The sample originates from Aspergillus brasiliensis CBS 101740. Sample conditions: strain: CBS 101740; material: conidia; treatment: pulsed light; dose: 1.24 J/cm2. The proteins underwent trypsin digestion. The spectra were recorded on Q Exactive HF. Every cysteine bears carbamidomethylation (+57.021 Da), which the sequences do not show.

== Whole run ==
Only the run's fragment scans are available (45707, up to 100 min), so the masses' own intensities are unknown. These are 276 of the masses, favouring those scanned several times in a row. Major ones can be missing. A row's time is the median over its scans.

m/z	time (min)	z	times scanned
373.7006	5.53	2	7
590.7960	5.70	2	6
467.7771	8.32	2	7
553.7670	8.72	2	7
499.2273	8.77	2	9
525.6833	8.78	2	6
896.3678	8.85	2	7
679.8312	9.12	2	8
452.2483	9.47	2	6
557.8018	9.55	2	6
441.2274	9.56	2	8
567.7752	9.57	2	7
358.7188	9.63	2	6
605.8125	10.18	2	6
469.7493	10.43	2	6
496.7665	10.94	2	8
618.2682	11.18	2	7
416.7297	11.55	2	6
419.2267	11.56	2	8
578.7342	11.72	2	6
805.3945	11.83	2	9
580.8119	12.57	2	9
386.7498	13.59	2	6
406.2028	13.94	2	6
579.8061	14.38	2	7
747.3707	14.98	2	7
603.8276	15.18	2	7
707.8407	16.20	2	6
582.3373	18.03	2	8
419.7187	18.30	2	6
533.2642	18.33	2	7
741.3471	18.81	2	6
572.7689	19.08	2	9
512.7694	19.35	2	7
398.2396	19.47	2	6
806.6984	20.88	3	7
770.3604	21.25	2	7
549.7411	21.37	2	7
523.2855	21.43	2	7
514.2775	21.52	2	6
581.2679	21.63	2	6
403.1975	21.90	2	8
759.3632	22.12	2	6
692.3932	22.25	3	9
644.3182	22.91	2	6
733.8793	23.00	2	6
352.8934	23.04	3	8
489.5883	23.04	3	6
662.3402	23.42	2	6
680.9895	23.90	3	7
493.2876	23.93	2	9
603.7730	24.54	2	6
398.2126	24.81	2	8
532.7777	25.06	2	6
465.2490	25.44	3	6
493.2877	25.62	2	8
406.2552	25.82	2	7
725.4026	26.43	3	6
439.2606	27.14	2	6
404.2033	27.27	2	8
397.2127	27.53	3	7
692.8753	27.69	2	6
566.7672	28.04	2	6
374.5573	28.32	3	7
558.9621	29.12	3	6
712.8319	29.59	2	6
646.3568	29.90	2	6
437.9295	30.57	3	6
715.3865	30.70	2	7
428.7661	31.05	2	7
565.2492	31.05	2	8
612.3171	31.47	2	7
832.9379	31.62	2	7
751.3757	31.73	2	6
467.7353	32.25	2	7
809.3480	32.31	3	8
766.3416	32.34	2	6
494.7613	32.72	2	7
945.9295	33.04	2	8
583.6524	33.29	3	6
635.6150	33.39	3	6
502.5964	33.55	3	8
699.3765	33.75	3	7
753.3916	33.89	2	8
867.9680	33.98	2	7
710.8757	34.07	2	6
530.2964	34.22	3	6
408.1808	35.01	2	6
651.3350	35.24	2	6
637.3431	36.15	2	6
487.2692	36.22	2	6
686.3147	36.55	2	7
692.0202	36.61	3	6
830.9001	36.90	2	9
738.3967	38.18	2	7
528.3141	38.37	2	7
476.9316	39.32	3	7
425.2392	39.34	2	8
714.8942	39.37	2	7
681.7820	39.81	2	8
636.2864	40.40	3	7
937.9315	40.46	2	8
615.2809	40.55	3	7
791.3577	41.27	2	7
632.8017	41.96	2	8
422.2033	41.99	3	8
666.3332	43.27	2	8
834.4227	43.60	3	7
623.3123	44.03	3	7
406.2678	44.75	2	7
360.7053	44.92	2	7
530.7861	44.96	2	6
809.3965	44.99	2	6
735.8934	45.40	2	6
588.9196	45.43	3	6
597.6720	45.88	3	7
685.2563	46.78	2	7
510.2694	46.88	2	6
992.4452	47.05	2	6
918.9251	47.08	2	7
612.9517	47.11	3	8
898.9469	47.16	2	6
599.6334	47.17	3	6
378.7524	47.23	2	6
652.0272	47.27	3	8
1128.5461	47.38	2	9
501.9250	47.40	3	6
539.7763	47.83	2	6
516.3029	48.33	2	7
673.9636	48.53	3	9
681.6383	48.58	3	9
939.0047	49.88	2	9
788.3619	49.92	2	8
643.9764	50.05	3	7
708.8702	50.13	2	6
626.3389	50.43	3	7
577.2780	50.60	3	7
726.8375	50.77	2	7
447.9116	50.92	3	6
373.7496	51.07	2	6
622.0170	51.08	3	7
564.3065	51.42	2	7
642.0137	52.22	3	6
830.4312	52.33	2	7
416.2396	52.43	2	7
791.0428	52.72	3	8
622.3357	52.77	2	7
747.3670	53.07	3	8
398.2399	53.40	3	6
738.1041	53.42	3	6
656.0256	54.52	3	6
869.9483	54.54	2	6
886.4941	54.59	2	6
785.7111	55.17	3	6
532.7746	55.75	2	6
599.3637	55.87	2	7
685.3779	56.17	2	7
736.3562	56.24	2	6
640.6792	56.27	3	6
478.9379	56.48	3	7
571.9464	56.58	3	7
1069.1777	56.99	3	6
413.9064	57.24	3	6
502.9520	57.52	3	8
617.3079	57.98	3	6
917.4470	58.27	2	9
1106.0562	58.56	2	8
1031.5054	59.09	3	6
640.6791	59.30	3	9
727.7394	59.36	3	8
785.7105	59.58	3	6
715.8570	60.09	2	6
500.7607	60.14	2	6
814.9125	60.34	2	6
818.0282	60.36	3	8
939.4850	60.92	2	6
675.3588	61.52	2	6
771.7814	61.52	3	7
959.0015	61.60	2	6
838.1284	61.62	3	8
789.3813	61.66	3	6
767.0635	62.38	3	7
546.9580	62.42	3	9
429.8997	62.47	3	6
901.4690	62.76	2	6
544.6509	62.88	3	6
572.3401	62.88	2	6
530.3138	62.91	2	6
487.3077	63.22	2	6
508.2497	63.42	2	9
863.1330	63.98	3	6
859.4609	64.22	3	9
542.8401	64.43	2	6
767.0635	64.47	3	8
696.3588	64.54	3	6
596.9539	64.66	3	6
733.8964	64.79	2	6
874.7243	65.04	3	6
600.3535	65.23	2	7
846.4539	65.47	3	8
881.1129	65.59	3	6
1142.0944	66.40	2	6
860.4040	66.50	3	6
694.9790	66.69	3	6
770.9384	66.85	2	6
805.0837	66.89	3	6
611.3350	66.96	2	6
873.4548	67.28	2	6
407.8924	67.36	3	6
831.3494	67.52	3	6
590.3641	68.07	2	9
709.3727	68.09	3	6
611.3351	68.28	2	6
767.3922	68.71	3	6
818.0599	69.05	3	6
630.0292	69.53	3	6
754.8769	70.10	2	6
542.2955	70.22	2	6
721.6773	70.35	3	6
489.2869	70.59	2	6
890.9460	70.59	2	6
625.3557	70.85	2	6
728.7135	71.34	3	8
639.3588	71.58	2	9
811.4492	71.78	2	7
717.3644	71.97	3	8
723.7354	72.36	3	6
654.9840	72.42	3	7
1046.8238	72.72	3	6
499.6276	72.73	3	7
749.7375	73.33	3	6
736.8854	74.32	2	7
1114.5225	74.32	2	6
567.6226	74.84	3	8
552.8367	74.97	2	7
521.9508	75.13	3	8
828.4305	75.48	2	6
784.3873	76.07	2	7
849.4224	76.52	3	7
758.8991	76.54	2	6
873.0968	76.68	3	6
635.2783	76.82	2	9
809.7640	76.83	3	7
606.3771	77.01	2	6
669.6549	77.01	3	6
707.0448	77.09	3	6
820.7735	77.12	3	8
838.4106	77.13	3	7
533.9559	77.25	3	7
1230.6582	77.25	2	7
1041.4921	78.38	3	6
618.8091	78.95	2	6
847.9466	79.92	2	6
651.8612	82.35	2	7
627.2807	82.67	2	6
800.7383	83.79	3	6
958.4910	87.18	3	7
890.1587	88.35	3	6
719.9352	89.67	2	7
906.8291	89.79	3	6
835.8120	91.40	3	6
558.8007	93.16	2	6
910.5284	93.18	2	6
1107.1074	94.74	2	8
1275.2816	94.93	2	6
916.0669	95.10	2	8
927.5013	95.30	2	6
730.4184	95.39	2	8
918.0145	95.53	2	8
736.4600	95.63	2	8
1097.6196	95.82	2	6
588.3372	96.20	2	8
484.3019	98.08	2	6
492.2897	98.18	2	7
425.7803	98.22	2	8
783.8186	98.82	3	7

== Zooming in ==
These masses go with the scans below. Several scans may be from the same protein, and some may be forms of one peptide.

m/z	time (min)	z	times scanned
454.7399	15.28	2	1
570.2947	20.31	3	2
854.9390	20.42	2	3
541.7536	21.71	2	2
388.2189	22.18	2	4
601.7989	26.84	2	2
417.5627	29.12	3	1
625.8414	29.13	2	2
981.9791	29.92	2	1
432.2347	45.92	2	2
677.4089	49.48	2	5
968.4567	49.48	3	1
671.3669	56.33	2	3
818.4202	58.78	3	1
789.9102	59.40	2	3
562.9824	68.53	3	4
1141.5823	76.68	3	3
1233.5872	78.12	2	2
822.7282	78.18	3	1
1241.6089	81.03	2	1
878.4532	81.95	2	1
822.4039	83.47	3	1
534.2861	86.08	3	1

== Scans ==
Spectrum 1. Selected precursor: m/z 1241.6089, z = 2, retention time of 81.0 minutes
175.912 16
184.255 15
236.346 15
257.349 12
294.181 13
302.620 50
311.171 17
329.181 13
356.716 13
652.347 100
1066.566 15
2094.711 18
Labelled peaks: 294.181: y2, 311.171: b4-H2O, 329.181: b4, 652.347: y6
Best match: AGTVWVNSYNM(ox)LSYQVPFGGFK isolated at M+1
Probability correct: 50%
Close rivals: AGTVW(ox)VNSYNMLSYQVPFGGFK isolated at M+1 (5%); something unlisted (45%)
From: Aldehyde dehydrogenase (ASPBRDRAFT_194438, A0A1L9UPC5), if the peptide is right

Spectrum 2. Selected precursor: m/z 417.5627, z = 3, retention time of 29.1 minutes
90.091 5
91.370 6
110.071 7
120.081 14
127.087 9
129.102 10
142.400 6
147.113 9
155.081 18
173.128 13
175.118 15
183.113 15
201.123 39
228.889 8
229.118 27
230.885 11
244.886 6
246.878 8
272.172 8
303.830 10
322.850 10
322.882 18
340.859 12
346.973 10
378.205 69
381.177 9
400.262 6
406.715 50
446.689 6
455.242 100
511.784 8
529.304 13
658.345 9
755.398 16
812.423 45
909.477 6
Labelled peaks: 127.087: PG-CO internal, 155.081: PG internal, 175.118: y1, 201.123: a2, 229.118: b2, 272.172: y2, 303.830: y8 3+, 378.205: y6 2+, 381.177: PGPE internal, 400.262: y3, 406.715: y7 2+, 455.242: y8 2+, 511.784: y9 2+, 529.304: y4, 658.345: y5, 755.398: y6, 812.423: y7, 909.477: y8
Best match: LDLPGPEEKPR
Probability correct: 99%
From: Uncharacterized protein (ASPBRDRAFT_671211, A0A1L9UPN0)

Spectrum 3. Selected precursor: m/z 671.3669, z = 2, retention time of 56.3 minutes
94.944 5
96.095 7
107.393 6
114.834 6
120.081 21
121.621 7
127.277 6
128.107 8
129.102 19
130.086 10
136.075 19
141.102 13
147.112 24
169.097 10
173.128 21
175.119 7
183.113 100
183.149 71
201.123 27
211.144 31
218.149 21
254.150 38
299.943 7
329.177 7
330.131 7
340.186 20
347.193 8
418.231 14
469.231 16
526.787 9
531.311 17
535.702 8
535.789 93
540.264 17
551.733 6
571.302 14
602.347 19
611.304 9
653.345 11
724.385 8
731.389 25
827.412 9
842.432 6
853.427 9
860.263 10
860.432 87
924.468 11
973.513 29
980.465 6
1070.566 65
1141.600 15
Labelled peaks: 129.102: y1-H2O, 130.086: y1-NH3, 141.102: AP-CO internal, 147.112: y1, 169.097: AP internal, 173.128: a2, 183.113: b2-H2O, 183.149: PI-CO internal, 201.123: b2, 211.144: PI internal, 218.149: y2, 254.150: b3-H2O, 329.177: y3-H2O, 330.131: EEA internal, 340.186: PIE internal, 347.193: y3, 418.231: y4, 526.787: y10-H2O 2+, 531.311: y5, 535.789: y10 2+, 540.264: PIEEA internal, 571.302: y11 2+, 602.347: y6, 653.345: PIEEAL internal, 731.389: y7, 842.432: y8-H2O, 860.432: y8, 973.513: y9, 1070.566: y10, 1141.600: y11
Best match: VTAPIEEALAEAK
Probability correct: 99%
From: Uncharacterized protein (ASPBRDRAFT_671211, A0A1L9UPN0)

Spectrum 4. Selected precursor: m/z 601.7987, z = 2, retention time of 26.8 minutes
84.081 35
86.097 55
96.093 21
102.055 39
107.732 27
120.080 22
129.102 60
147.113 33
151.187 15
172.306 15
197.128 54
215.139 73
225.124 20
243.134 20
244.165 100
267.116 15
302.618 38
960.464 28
Labelled peaks: 84.081: imm K-NH3, 86.097: imm L/I, 102.055: a1, 129.102: y1-H2O, 147.113: y1, 215.139: a2, 225.124: b2-H2O, 243.134: b2, 244.165: y2, 960.464: y9
Best match: ELEDANSSLPK
Probability correct: 90%
From: Diphosphomevalonate decarboxylase (ASPBRDRAFT_126926, A0A1L9UI63)

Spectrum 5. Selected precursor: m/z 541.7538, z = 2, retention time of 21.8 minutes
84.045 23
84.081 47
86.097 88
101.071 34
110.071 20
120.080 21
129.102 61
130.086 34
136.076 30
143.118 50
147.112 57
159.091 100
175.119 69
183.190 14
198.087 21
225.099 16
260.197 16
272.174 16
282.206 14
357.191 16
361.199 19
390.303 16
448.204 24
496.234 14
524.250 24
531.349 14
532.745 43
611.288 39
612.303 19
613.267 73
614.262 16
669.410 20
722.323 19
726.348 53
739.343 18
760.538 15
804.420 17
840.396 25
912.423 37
Labelled peaks: 84.045: imm Q-NH3, 101.071: a1, 136.076: imm Y, 159.091: imm W, 175.119: y1, 225.099: b2-H2O, 361.199: y2, 532.745: precursor-H2O 2+, 611.288: y4, 722.323: b6, 739.343: y5, 840.396: y6
Best match: QNTQSYWR
Probability correct: 99%
From: Ribosomal protein L15 (ASPBRDRAFT_172742, A0A1L9UTQ4)

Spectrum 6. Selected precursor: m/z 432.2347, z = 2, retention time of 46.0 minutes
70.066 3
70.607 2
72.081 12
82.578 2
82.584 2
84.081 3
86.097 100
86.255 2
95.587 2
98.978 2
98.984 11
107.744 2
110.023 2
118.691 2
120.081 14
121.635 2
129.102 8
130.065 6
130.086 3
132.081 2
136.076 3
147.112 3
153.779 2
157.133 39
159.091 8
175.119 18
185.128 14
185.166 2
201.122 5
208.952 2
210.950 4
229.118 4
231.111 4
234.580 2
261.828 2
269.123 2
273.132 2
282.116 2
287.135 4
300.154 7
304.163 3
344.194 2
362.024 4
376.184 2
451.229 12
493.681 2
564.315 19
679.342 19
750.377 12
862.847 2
Labelled peaks: 86.097: imm L/I, 120.081: imm F, 157.133: a2, 175.119: y1, 185.128: b2, 201.122: DL-CO internal, 229.118: DL internal, 287.135: y2-NH3, 300.154: b3, 304.163: y2, 376.184: DLF internal, 451.229: y3, 564.315: y4, 679.342: y5, 750.377: y6
Best match: LADLFER
Probability correct: 99%
From: Aldehyde dehydrogenase (ASPBRDRAFT_194438, A0A1L9UPC5)

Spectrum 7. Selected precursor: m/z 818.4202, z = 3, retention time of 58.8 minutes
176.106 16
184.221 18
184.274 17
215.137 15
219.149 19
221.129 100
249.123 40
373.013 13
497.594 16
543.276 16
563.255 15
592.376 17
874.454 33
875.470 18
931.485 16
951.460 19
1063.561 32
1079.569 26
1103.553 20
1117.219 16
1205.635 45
Labelled peaks: 215.137: TI internal, 221.129: a2, 249.123: b2, 543.276: PSTEK internal, 874.454: y16 2+, 931.485: y17 2+, 1205.635: y11
Best match: TFETINPSTEKPIVAVYEASEK
Probability correct: 60%
Close rivals: something unlisted (40%)
From: Aldehyde dehydrogenase (ASPBRDRAFT_194438, A0A1L9UPC5), if the peptide is right

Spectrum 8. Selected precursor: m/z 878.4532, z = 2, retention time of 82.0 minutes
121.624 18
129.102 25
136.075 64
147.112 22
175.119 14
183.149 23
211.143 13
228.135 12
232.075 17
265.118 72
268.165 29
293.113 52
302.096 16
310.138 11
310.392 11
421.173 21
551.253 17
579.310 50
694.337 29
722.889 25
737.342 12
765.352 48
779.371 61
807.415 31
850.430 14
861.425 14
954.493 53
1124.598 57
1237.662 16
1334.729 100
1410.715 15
Labelled peaks: 129.102: y1-H2O, 136.075: imm Y, 147.112: y1, 183.149: PL-CO internal, 211.143: PL internal, 265.118: a2, 268.165: PLG internal, 293.113: b2, 302.096: DGE internal, 421.173: b3, 579.310: y5, 694.337: y6, 722.889: y13-H2O 2+, 807.415: y7, 954.493: y8, 1124.598: y10, 1237.662: y11, 1334.729: y12
Best match: YEQPLGLFIDGEFVK isolated at M+1
Probability correct: 99%
From: Aldehyde dehydrogenase (ASPBRDRAFT_194438, A0A1L9UPC5)

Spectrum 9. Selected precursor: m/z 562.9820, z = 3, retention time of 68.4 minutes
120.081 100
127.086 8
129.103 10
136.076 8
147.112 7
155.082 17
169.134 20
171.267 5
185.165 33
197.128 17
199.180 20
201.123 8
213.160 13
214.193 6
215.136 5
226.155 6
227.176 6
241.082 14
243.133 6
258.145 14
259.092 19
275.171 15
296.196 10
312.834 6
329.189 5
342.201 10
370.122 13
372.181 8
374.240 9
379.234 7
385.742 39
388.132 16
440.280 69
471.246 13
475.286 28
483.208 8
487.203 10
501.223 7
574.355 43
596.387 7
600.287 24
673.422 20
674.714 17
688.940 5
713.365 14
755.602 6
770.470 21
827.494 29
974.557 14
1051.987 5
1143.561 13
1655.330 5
Labelled peaks: 120.081: imm F, 127.086: GP-CO internal, 129.103: y1-H2O, 147.112: y1, 155.082: GP internal, 169.134: PV-CO internal, 185.165: a2, 197.128: PV internal, 201.123: VT internal, 213.160: b2, 215.136: EI-CO internal, 241.082: EE-H2O internal, 243.133: EI internal, 258.145: y2-NH3, 259.092: EE internal, 275.171: y2, 296.196: PVV internal, 342.201: b3, 370.122: EEE-H2O internal, 374.240: y3, 385.742: y7 2+, 388.132: EEE internal, 471.246: b4, 475.286: y4, 487.203: VEEE internal, 574.355: y5, 600.287: b5, 673.422: y6, 713.365: b6, 770.470: y7, 827.494: y8, 974.557: y9
Best match: IVEEEIFGPVVTVQK
Probability correct: 99%
From: Aldehyde dehydrogenase (ASPBRDRAFT_194438, A0A1L9UPC5)

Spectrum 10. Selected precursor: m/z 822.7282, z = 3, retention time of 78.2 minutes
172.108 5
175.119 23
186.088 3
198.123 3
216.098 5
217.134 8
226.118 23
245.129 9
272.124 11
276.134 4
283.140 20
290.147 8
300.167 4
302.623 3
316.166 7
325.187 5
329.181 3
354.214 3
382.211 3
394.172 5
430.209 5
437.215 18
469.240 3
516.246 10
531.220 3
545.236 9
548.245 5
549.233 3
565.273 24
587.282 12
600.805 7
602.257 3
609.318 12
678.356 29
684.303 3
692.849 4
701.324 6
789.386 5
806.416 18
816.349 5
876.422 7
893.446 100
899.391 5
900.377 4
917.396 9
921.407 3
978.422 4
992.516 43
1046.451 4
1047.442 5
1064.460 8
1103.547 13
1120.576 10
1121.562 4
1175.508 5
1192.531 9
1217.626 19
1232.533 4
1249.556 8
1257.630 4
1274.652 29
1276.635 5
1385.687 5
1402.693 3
Labelled peaks: 175.119: y1, 186.088: AN internal, 198.123: PQ-CO internal, 216.098: SQ internal, 217.134: PF-CO internal, 226.118: PQ internal, 245.129: PF internal, 272.124: b3, 276.134: FQ internal, 283.140: y4 2+, 290.147: y2, 316.166: PFA internal, 325.187: PQV internal, 329.181: SQL internal, 382.211: GPQV internal, 430.209: PFAN internal, 437.215: y3, 516.246: b5, 545.236: PFAND internal, 548.245: y4-NH3, 565.273: y4, 587.282: b6, 600.805: y10-NH3 2+, 609.318: y10 2+, 678.356: y5, 684.303: b7-NH3, 692.849: y12-H2O 2+, 701.324: b7, 789.386: y6-NH3, 806.416: y6, 816.349: b8, 876.422: y7-NH3, 893.446: y7, 899.391: b9-H2O, 900.377: b9-NH3, 917.396: b9, 992.516: y8, 1046.451: b10-H2O, 1047.442: b10-NH3, 1064.460: b10, 1103.547: y9-NH3, 1120.576: y9, 1175.508: b11-NH3, 1192.531: b11, 1217.626: y10, 1249.556: b12, 1257.630: y11-NH3, 1274.652: y11, 1385.687: y12-NH3
Best match: VGDPFANDTFQGPQVSQLQFDR
Probability correct: 99%
From: Aldehyde dehydrogenase (ASPBRDRAFT_194438, A0A1L9UPC5)

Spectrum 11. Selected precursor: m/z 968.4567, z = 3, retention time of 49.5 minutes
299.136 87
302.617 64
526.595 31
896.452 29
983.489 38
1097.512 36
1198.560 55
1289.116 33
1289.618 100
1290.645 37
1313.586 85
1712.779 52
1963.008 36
Labelled peaks: 299.136: a2, 896.452: y7, 983.489: y8, 1097.512: y9, 1198.560: y10, 1289.116: y23 2+, 1289.618: y23 2+ isotope, 1313.586: y11, 1712.779: y15
Best match: YYGGWADKIHGQTIDTNSETLNYTR
Probability correct: 90%
From: Aldehyde dehydrogenase (ASPBRDRAFT_194438, A0A1L9UPC5)

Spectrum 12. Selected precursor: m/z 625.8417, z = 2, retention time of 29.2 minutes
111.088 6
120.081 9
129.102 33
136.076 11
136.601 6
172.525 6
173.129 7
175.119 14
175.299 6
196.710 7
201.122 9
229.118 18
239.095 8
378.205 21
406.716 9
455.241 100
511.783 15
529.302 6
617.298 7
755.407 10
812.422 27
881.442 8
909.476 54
Same neutral mass as scan 2, in a different charge state and at about the same time. The peaks in common include scan 2's y4, y6, y6 2+, y7, y7 2+, y8, y8 2+ and y9 2+.
Labelled peaks: 175.119: y1, 201.122: a2, 229.118: b2, 378.205: y6 2+, 406.716: y7 2+, 455.241: y8 2+, 511.783: y9 2+, 529.302: y4, 755.407: y6, 812.422: y7, 909.476: y8
Best match: LDLPGPEEKPR
Probability correct: 99%
From: Uncharacterized protein (ASPBRDRAFT_671211, A0A1L9UPN0)

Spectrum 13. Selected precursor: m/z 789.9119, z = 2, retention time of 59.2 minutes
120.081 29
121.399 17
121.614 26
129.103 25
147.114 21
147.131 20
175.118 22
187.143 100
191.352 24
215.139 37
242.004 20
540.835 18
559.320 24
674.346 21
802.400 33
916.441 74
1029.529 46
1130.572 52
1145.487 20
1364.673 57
Labelled peaks: 120.081: imm F, 175.118: y1, 187.143: a2, 215.139: b2, 559.320: y5, 674.346: y6, 802.400: y7, 916.441: y8, 1029.529: y9, 1130.572: y10, 1364.673: y12
Best match: TLSFTLNQDEAIAR
Probability correct: 99%
From: Uncharacterized protein (ASPBRDRAFT_671211, A0A1L9UPN0)

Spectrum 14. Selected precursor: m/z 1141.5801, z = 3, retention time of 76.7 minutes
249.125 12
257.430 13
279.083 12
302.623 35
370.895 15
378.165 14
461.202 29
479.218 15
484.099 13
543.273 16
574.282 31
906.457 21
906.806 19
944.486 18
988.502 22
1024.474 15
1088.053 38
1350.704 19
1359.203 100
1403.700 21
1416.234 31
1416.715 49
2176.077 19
Labelled peaks: 249.125: b2, 378.165: b3, 461.202: b4-H2O, 479.218: b4, 543.273: PSTEK internal, 574.282: b5-H2O, 988.502: y10, 1088.053: y21 2+, 1350.704: y26-NH3 2+, 1359.203: y26 2+, 1403.700: y14, 1416.234: y27 2+
Best match: TFETINPSTEKPIVAVYEASEKDVDTAVAAAR
Probability correct: 90%
From: Aldehyde dehydrogenase (ASPBRDRAFT_194438, A0A1L9UPC5)

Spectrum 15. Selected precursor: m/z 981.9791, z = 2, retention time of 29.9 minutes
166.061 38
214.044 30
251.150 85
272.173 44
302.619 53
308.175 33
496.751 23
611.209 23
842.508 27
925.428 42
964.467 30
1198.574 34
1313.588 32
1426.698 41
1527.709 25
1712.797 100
Against scan 11, this peptide measures about 940.40 Da lighter. Shared peaks include scan 11's y10, y11 and y15.
Labelled peaks: 251.150: b2, 308.175: b3, 925.428: y16 2+, 1198.574: y10, 1313.588: y11, 1426.698: y12, 1527.709: y13, 1712.797: y15
Best match: IHGQTIDTNSETLNYTR
Probability correct: 90%
From: Aldehyde dehydrogenase (ASPBRDRAFT_194438, A0A1L9UPC5)

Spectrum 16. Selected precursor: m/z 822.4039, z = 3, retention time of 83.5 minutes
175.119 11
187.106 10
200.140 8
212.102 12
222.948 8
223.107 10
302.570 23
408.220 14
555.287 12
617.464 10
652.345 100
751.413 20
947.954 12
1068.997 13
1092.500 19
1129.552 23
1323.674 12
Labelled peaks: 212.102: b3-H2O, 408.220: y4, 555.287: y5, 652.345: y6, 751.413: y7, 1068.997: y18 2+, 1092.500: b10, 1129.552: y10
Best match: AGTVWVNSYNMLSYQVPFGGFK
Probability correct: 90%
From: Aldehyde dehydrogenase (ASPBRDRAFT_194438, A0A1L9UPC5)

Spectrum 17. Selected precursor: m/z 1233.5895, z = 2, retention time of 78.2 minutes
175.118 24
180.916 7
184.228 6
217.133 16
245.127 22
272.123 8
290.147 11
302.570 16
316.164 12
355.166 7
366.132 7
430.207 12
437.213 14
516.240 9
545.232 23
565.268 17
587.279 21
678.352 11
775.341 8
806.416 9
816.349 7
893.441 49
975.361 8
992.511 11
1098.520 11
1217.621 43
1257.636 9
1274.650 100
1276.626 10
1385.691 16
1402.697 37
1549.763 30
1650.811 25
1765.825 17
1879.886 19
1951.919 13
Same neutral mass as scan 10, at another charge and at about the same time. Recurring here: that scan's y3, y4, y5, y6, y7, y8, y10 and y11.
Labelled peaks: 175.118: y1, 217.133: PF-CO internal, 245.127: PF internal, 272.123: b3, 290.147: y2, 316.164: PFA internal, 430.207: PFAN internal, 437.213: y3, 516.240: b5, 545.232: PFAND internal, 565.268: y4, 587.279: b6, 678.352: y5, 806.416: y6, 816.349: b8, 893.441: y7, 992.511: y8, 1217.621: y10, 1274.650: y11, 1402.697: y12, 1549.763: y13, 1650.811: y14, 1765.825: y15, 1879.886: y16
Best match: VGDPFANDTFQGPQVSQLQFDR
Probability correct: 99%
From: Aldehyde dehydrogenase (ASPBRDRAFT_194438, A0A1L9UPC5)

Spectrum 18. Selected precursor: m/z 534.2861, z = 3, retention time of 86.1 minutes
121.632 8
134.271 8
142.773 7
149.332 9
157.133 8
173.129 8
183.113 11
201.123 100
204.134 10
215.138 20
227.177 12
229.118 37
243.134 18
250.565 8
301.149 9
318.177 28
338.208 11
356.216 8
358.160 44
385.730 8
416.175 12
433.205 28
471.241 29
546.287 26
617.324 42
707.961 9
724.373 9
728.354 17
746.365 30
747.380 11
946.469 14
Labelled peaks: 201.123: a2, 204.134: y2, 215.138: LE-CO internal, 229.118: b2, 243.134: LE internal, 301.149: y3-NH3, 318.177: y3, 338.208: LEI-H2O internal, 356.216: LEI internal, 358.160: b3, 416.175: y4-NH3, 433.205: y4, 471.241: b4, 546.287: y5, 617.324: y6, 728.354: y7-H2O, 746.365: y7, 946.469: y9
Best match: DLEILASIEALDNGK
Probability correct: 99%
From: Aldehyde dehydrogenase (ASPBRDRAFT_194438, A0A1L9UPC5)

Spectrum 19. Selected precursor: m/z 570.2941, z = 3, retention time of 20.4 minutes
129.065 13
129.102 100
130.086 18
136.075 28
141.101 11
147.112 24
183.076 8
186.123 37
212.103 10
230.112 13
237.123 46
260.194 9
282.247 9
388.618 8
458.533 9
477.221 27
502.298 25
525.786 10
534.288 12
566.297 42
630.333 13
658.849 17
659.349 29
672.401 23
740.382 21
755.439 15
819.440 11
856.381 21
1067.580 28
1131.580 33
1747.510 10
Labelled peaks: 129.065: b2, 129.102: y1-H2O, 130.086: y1-NH3, 136.075: imm Y, 147.112: y1, 186.123: GK internal, 212.103: b3-H2O, 230.112: b3, 260.194: y2, 502.298: y4, 566.297: y10 2+, 630.333: y11 2+, 658.849: y12 2+, 672.401: y6, 740.382: y13 2+, 755.439: y7-CH4SO, 819.440: y7, 1067.580: y10-CH4SO, 1131.580: y10
Best match: GATYGKPTNM(ox)GINQLK
Probability correct: 99%
From: Ribosomal protein L15 (ASPBRDRAFT_172742, A0A1L9UTQ4)

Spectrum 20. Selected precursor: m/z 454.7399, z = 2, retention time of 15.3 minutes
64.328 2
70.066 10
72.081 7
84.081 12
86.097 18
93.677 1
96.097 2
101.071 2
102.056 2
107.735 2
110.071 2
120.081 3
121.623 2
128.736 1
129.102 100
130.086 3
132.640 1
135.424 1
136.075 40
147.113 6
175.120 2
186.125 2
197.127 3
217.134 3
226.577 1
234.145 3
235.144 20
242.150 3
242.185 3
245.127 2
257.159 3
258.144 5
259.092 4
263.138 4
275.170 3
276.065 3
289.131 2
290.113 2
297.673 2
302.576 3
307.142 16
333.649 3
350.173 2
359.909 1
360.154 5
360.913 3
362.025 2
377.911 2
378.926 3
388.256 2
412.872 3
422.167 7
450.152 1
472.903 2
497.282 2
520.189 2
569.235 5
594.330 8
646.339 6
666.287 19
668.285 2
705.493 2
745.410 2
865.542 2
Labelled peaks: 72.081: imm V, 84.081: imm K-NH3, 86.097: imm L/I, 101.071: imm Q, 102.056: imm E, 129.102: y1-H2O, 130.086: y1-NH3, 136.075: imm Y, 147.113: y1, 235.144: a2, 245.127: b2-H2O, 257.159: y2-H2O, 258.144: y2-NH3, 263.138: b2, 275.170: y2, 388.256: y3, 646.339: y5, 745.410: y6
Best match: YVEEIQK
Probability correct: 98%
From: Ribosomal protein L15 (ASPBRDRAFT_172742, A0A1L9UTQ4)

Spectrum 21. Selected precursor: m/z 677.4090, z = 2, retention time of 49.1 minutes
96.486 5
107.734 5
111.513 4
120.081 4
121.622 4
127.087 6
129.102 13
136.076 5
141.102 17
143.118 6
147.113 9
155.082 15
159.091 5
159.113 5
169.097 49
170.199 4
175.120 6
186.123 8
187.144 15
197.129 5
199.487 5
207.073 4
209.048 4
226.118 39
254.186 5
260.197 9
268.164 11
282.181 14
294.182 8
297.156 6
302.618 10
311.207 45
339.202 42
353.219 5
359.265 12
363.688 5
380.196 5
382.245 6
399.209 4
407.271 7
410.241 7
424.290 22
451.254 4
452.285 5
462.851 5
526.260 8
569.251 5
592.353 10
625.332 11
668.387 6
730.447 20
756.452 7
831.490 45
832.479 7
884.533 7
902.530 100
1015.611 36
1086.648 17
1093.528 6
Labelled peaks: 127.087: GP-CO internal, 129.102: y1-H2O, 141.102: PA-CO internal, 143.118: a2, 147.113: y1, 155.082: GP internal, 169.097: PA internal, 226.118: GPA internal, 260.197: y2, 268.164: b3, 282.181: PAI internal, 311.207: a4, 339.202: b4, 353.219: PAIA internal, 359.265: y3, 424.290: a5, 452.285: b5, 592.353: y12 2+, 730.447: y7, 831.490: y8, 902.530: y9, 1015.611: y10, 1086.648: y11
Best match: IGPAIATGNTVVLK
Probability correct: 99%
From: Aldehyde dehydrogenase (ASPBRDRAFT_194438, A0A1L9UPC5)

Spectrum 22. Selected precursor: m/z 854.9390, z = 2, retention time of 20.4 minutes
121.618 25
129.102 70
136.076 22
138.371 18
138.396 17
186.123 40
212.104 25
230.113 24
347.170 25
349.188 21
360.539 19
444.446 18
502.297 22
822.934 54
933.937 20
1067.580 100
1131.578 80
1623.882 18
Same neutral mass as scan 19, in a different charge state and at about the same time. Recurring here: scan 19's b3, y4 and y10.
Labelled peaks: 129.102: y1-H2O, 136.076: imm Y, 212.104: b3-H2O, 230.113: b3, 349.188: YGK internal, 502.297: y4, 822.934: precursor-CH4SO 2+, 1067.580: y10-CH4SO, 1131.578: y10
Best match: GATYGKPTNM(ox)GINQLK
Probability correct: 60%
Close rivals: something unlisted (40%)
From: Ribosomal protein L15 (ASPBRDRAFT_172742, A0A1L9UTQ4), if the peptide is right

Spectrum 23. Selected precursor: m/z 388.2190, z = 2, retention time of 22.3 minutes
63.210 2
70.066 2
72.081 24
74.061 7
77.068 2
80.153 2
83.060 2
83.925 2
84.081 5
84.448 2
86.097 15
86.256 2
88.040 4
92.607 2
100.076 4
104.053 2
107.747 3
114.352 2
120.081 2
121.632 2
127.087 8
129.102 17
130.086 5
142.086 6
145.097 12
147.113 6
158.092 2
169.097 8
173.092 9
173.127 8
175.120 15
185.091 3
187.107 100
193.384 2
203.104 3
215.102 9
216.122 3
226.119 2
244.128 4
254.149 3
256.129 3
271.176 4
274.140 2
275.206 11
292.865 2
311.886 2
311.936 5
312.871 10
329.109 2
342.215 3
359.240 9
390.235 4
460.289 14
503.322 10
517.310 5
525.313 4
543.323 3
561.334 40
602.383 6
Labelled peaks: 72.081: imm V, 74.061: imm T, 86.097: imm L/I, 88.040: a1, 145.097: TA-CO internal, 158.092: y1-NH3, 173.092: TA internal, 175.120: y1, 185.091: TT-H2O internal, 187.107: a2, 203.104: TT internal, 215.102: b2, 256.129: TTA-H2O internal, 271.176: y2-NH3, 274.140: TTA internal, 342.215: y3-NH3, 359.240: y3, 460.289: y4, 543.323: y5-H2O, 561.334: y5
Best match: DVTTAIR
Probability correct: 85%
Close rivals: something unlisted (15%)
From: Aldehyde dehydrogenase (ASPBRDRAFT_194438, A0A1L9UPC5)

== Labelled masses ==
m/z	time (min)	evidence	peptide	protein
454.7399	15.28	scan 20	YVEEIQK	Ribosomal protein L15 (A0A1L9UTQ4)
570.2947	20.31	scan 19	GATYGKPTNM(ox)GINQLK	Ribosomal protein L15 (A0A1L9UTQ4)
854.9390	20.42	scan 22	GATYGKPTNM(ox)GINQLK (uncertain)	Ribosomal protein L15 (A0A1L9UTQ4), if the peptide is right
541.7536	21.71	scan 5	QNTQSYWR	Ribosomal protein L15 (A0A1L9UTQ4)
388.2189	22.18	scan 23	DVTTAIR	Aldehyde dehydrogenase (A0A1L9UPC5)
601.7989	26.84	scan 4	ELEDANSSLPK	Diphosphomevalonate decarboxylase (A0A1L9UI63)
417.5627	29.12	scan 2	LDLPGPEEKPR	Uncharacterized protein (A0A1L9UPN0)
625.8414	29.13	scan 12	LDLPGPEEKPR	Uncharacterized protein (A0A1L9UPN0)
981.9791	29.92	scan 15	IHGQTIDTNSETLNYTR	Aldehyde dehydrogenase (A0A1L9UPC5)
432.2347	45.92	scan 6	LADLFER	Aldehyde dehydrogenase (A0A1L9UPC5)
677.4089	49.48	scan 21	IGPAIATGNTVVLK	Aldehyde dehydrogenase (A0A1L9UPC5)
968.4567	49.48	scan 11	YYGGWADKIHGQTIDTNSETLNYTR	Aldehyde dehydrogenase (A0A1L9UPC5)
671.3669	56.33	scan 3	VTAPIEEALAEAK	Uncharacterized protein (A0A1L9UPN0)
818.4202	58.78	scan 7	TFETINPSTEKPIVAVYEASEK (uncertain)	Aldehyde dehydrogenase (A0A1L9UPC5), if the peptide is right
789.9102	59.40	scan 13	TLSFTLNQDEAIAR	Uncharacterized protein (A0A1L9UPN0)
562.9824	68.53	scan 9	IVEEEIFGPVVTVQK	Aldehyde dehydrogenase (A0A1L9UPC5)
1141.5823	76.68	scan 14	TFETINPSTEKPIVAVYEASEKDVDTAVAAAR	Aldehyde dehydrogenase (A0A1L9UPC5)
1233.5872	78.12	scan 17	VGDPFANDTFQGPQVSQLQFDR	Aldehyde dehydrogenase (A0A1L9UPC5)
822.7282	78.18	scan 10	VGDPFANDTFQGPQVSQLQFDR	Aldehyde dehydrogenase (A0A1L9UPC5)
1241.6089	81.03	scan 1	AGTVWVNSYNM(ox)LSYQVPFGGFK isolated at M+1 (only a guess)	Aldehyde dehydrogenase (A0A1L9UPC5), if the peptide is right
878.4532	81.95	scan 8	YEQPLGLFIDGEFVK isolated at M+1	Aldehyde dehydrogenase (A0A1L9UPC5)
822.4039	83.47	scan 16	AGTVWVNSYNMLSYQVPFGGFK	Aldehyde dehydrogenase (A0A1L9UPC5)
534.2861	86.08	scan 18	DLEILASIEALDNGK	Aldehyde dehydrogenase (A0A1L9UPC5)

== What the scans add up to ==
- Scans 2, 3, 12 and 13: 3 peptides of Uncharacterized protein (ASPBRDRAFT_671211, A0A1L9UPN0). These scans cover residues 185-195, 315-327 and 359-372 of its 712 residues.
- Scans 5, 19 and 20: 3 peptides of Ribosomal protein L15 (ASPBRDRAFT_172742, A0A1L9UTQ4). These scans cover residues 6-12, 78-93 and 194-201 of its 203 residues. Scan 22 may belong here too.
- Scans 6, 8, 9, 10, 11, 14, 15, 16, 17, 18, 21 and 23: 11 peptides of Aldehyde dehydrogenase (ASPBRDRAFT_194438, A0A1L9UPC5). These scans cover residues 16-30, 36-67, 89-110, 128-152, 176-189, 328-349, 392-406, 432-438 and 445-466 of its 497 residues. Scans 1 and 7 may belong here too.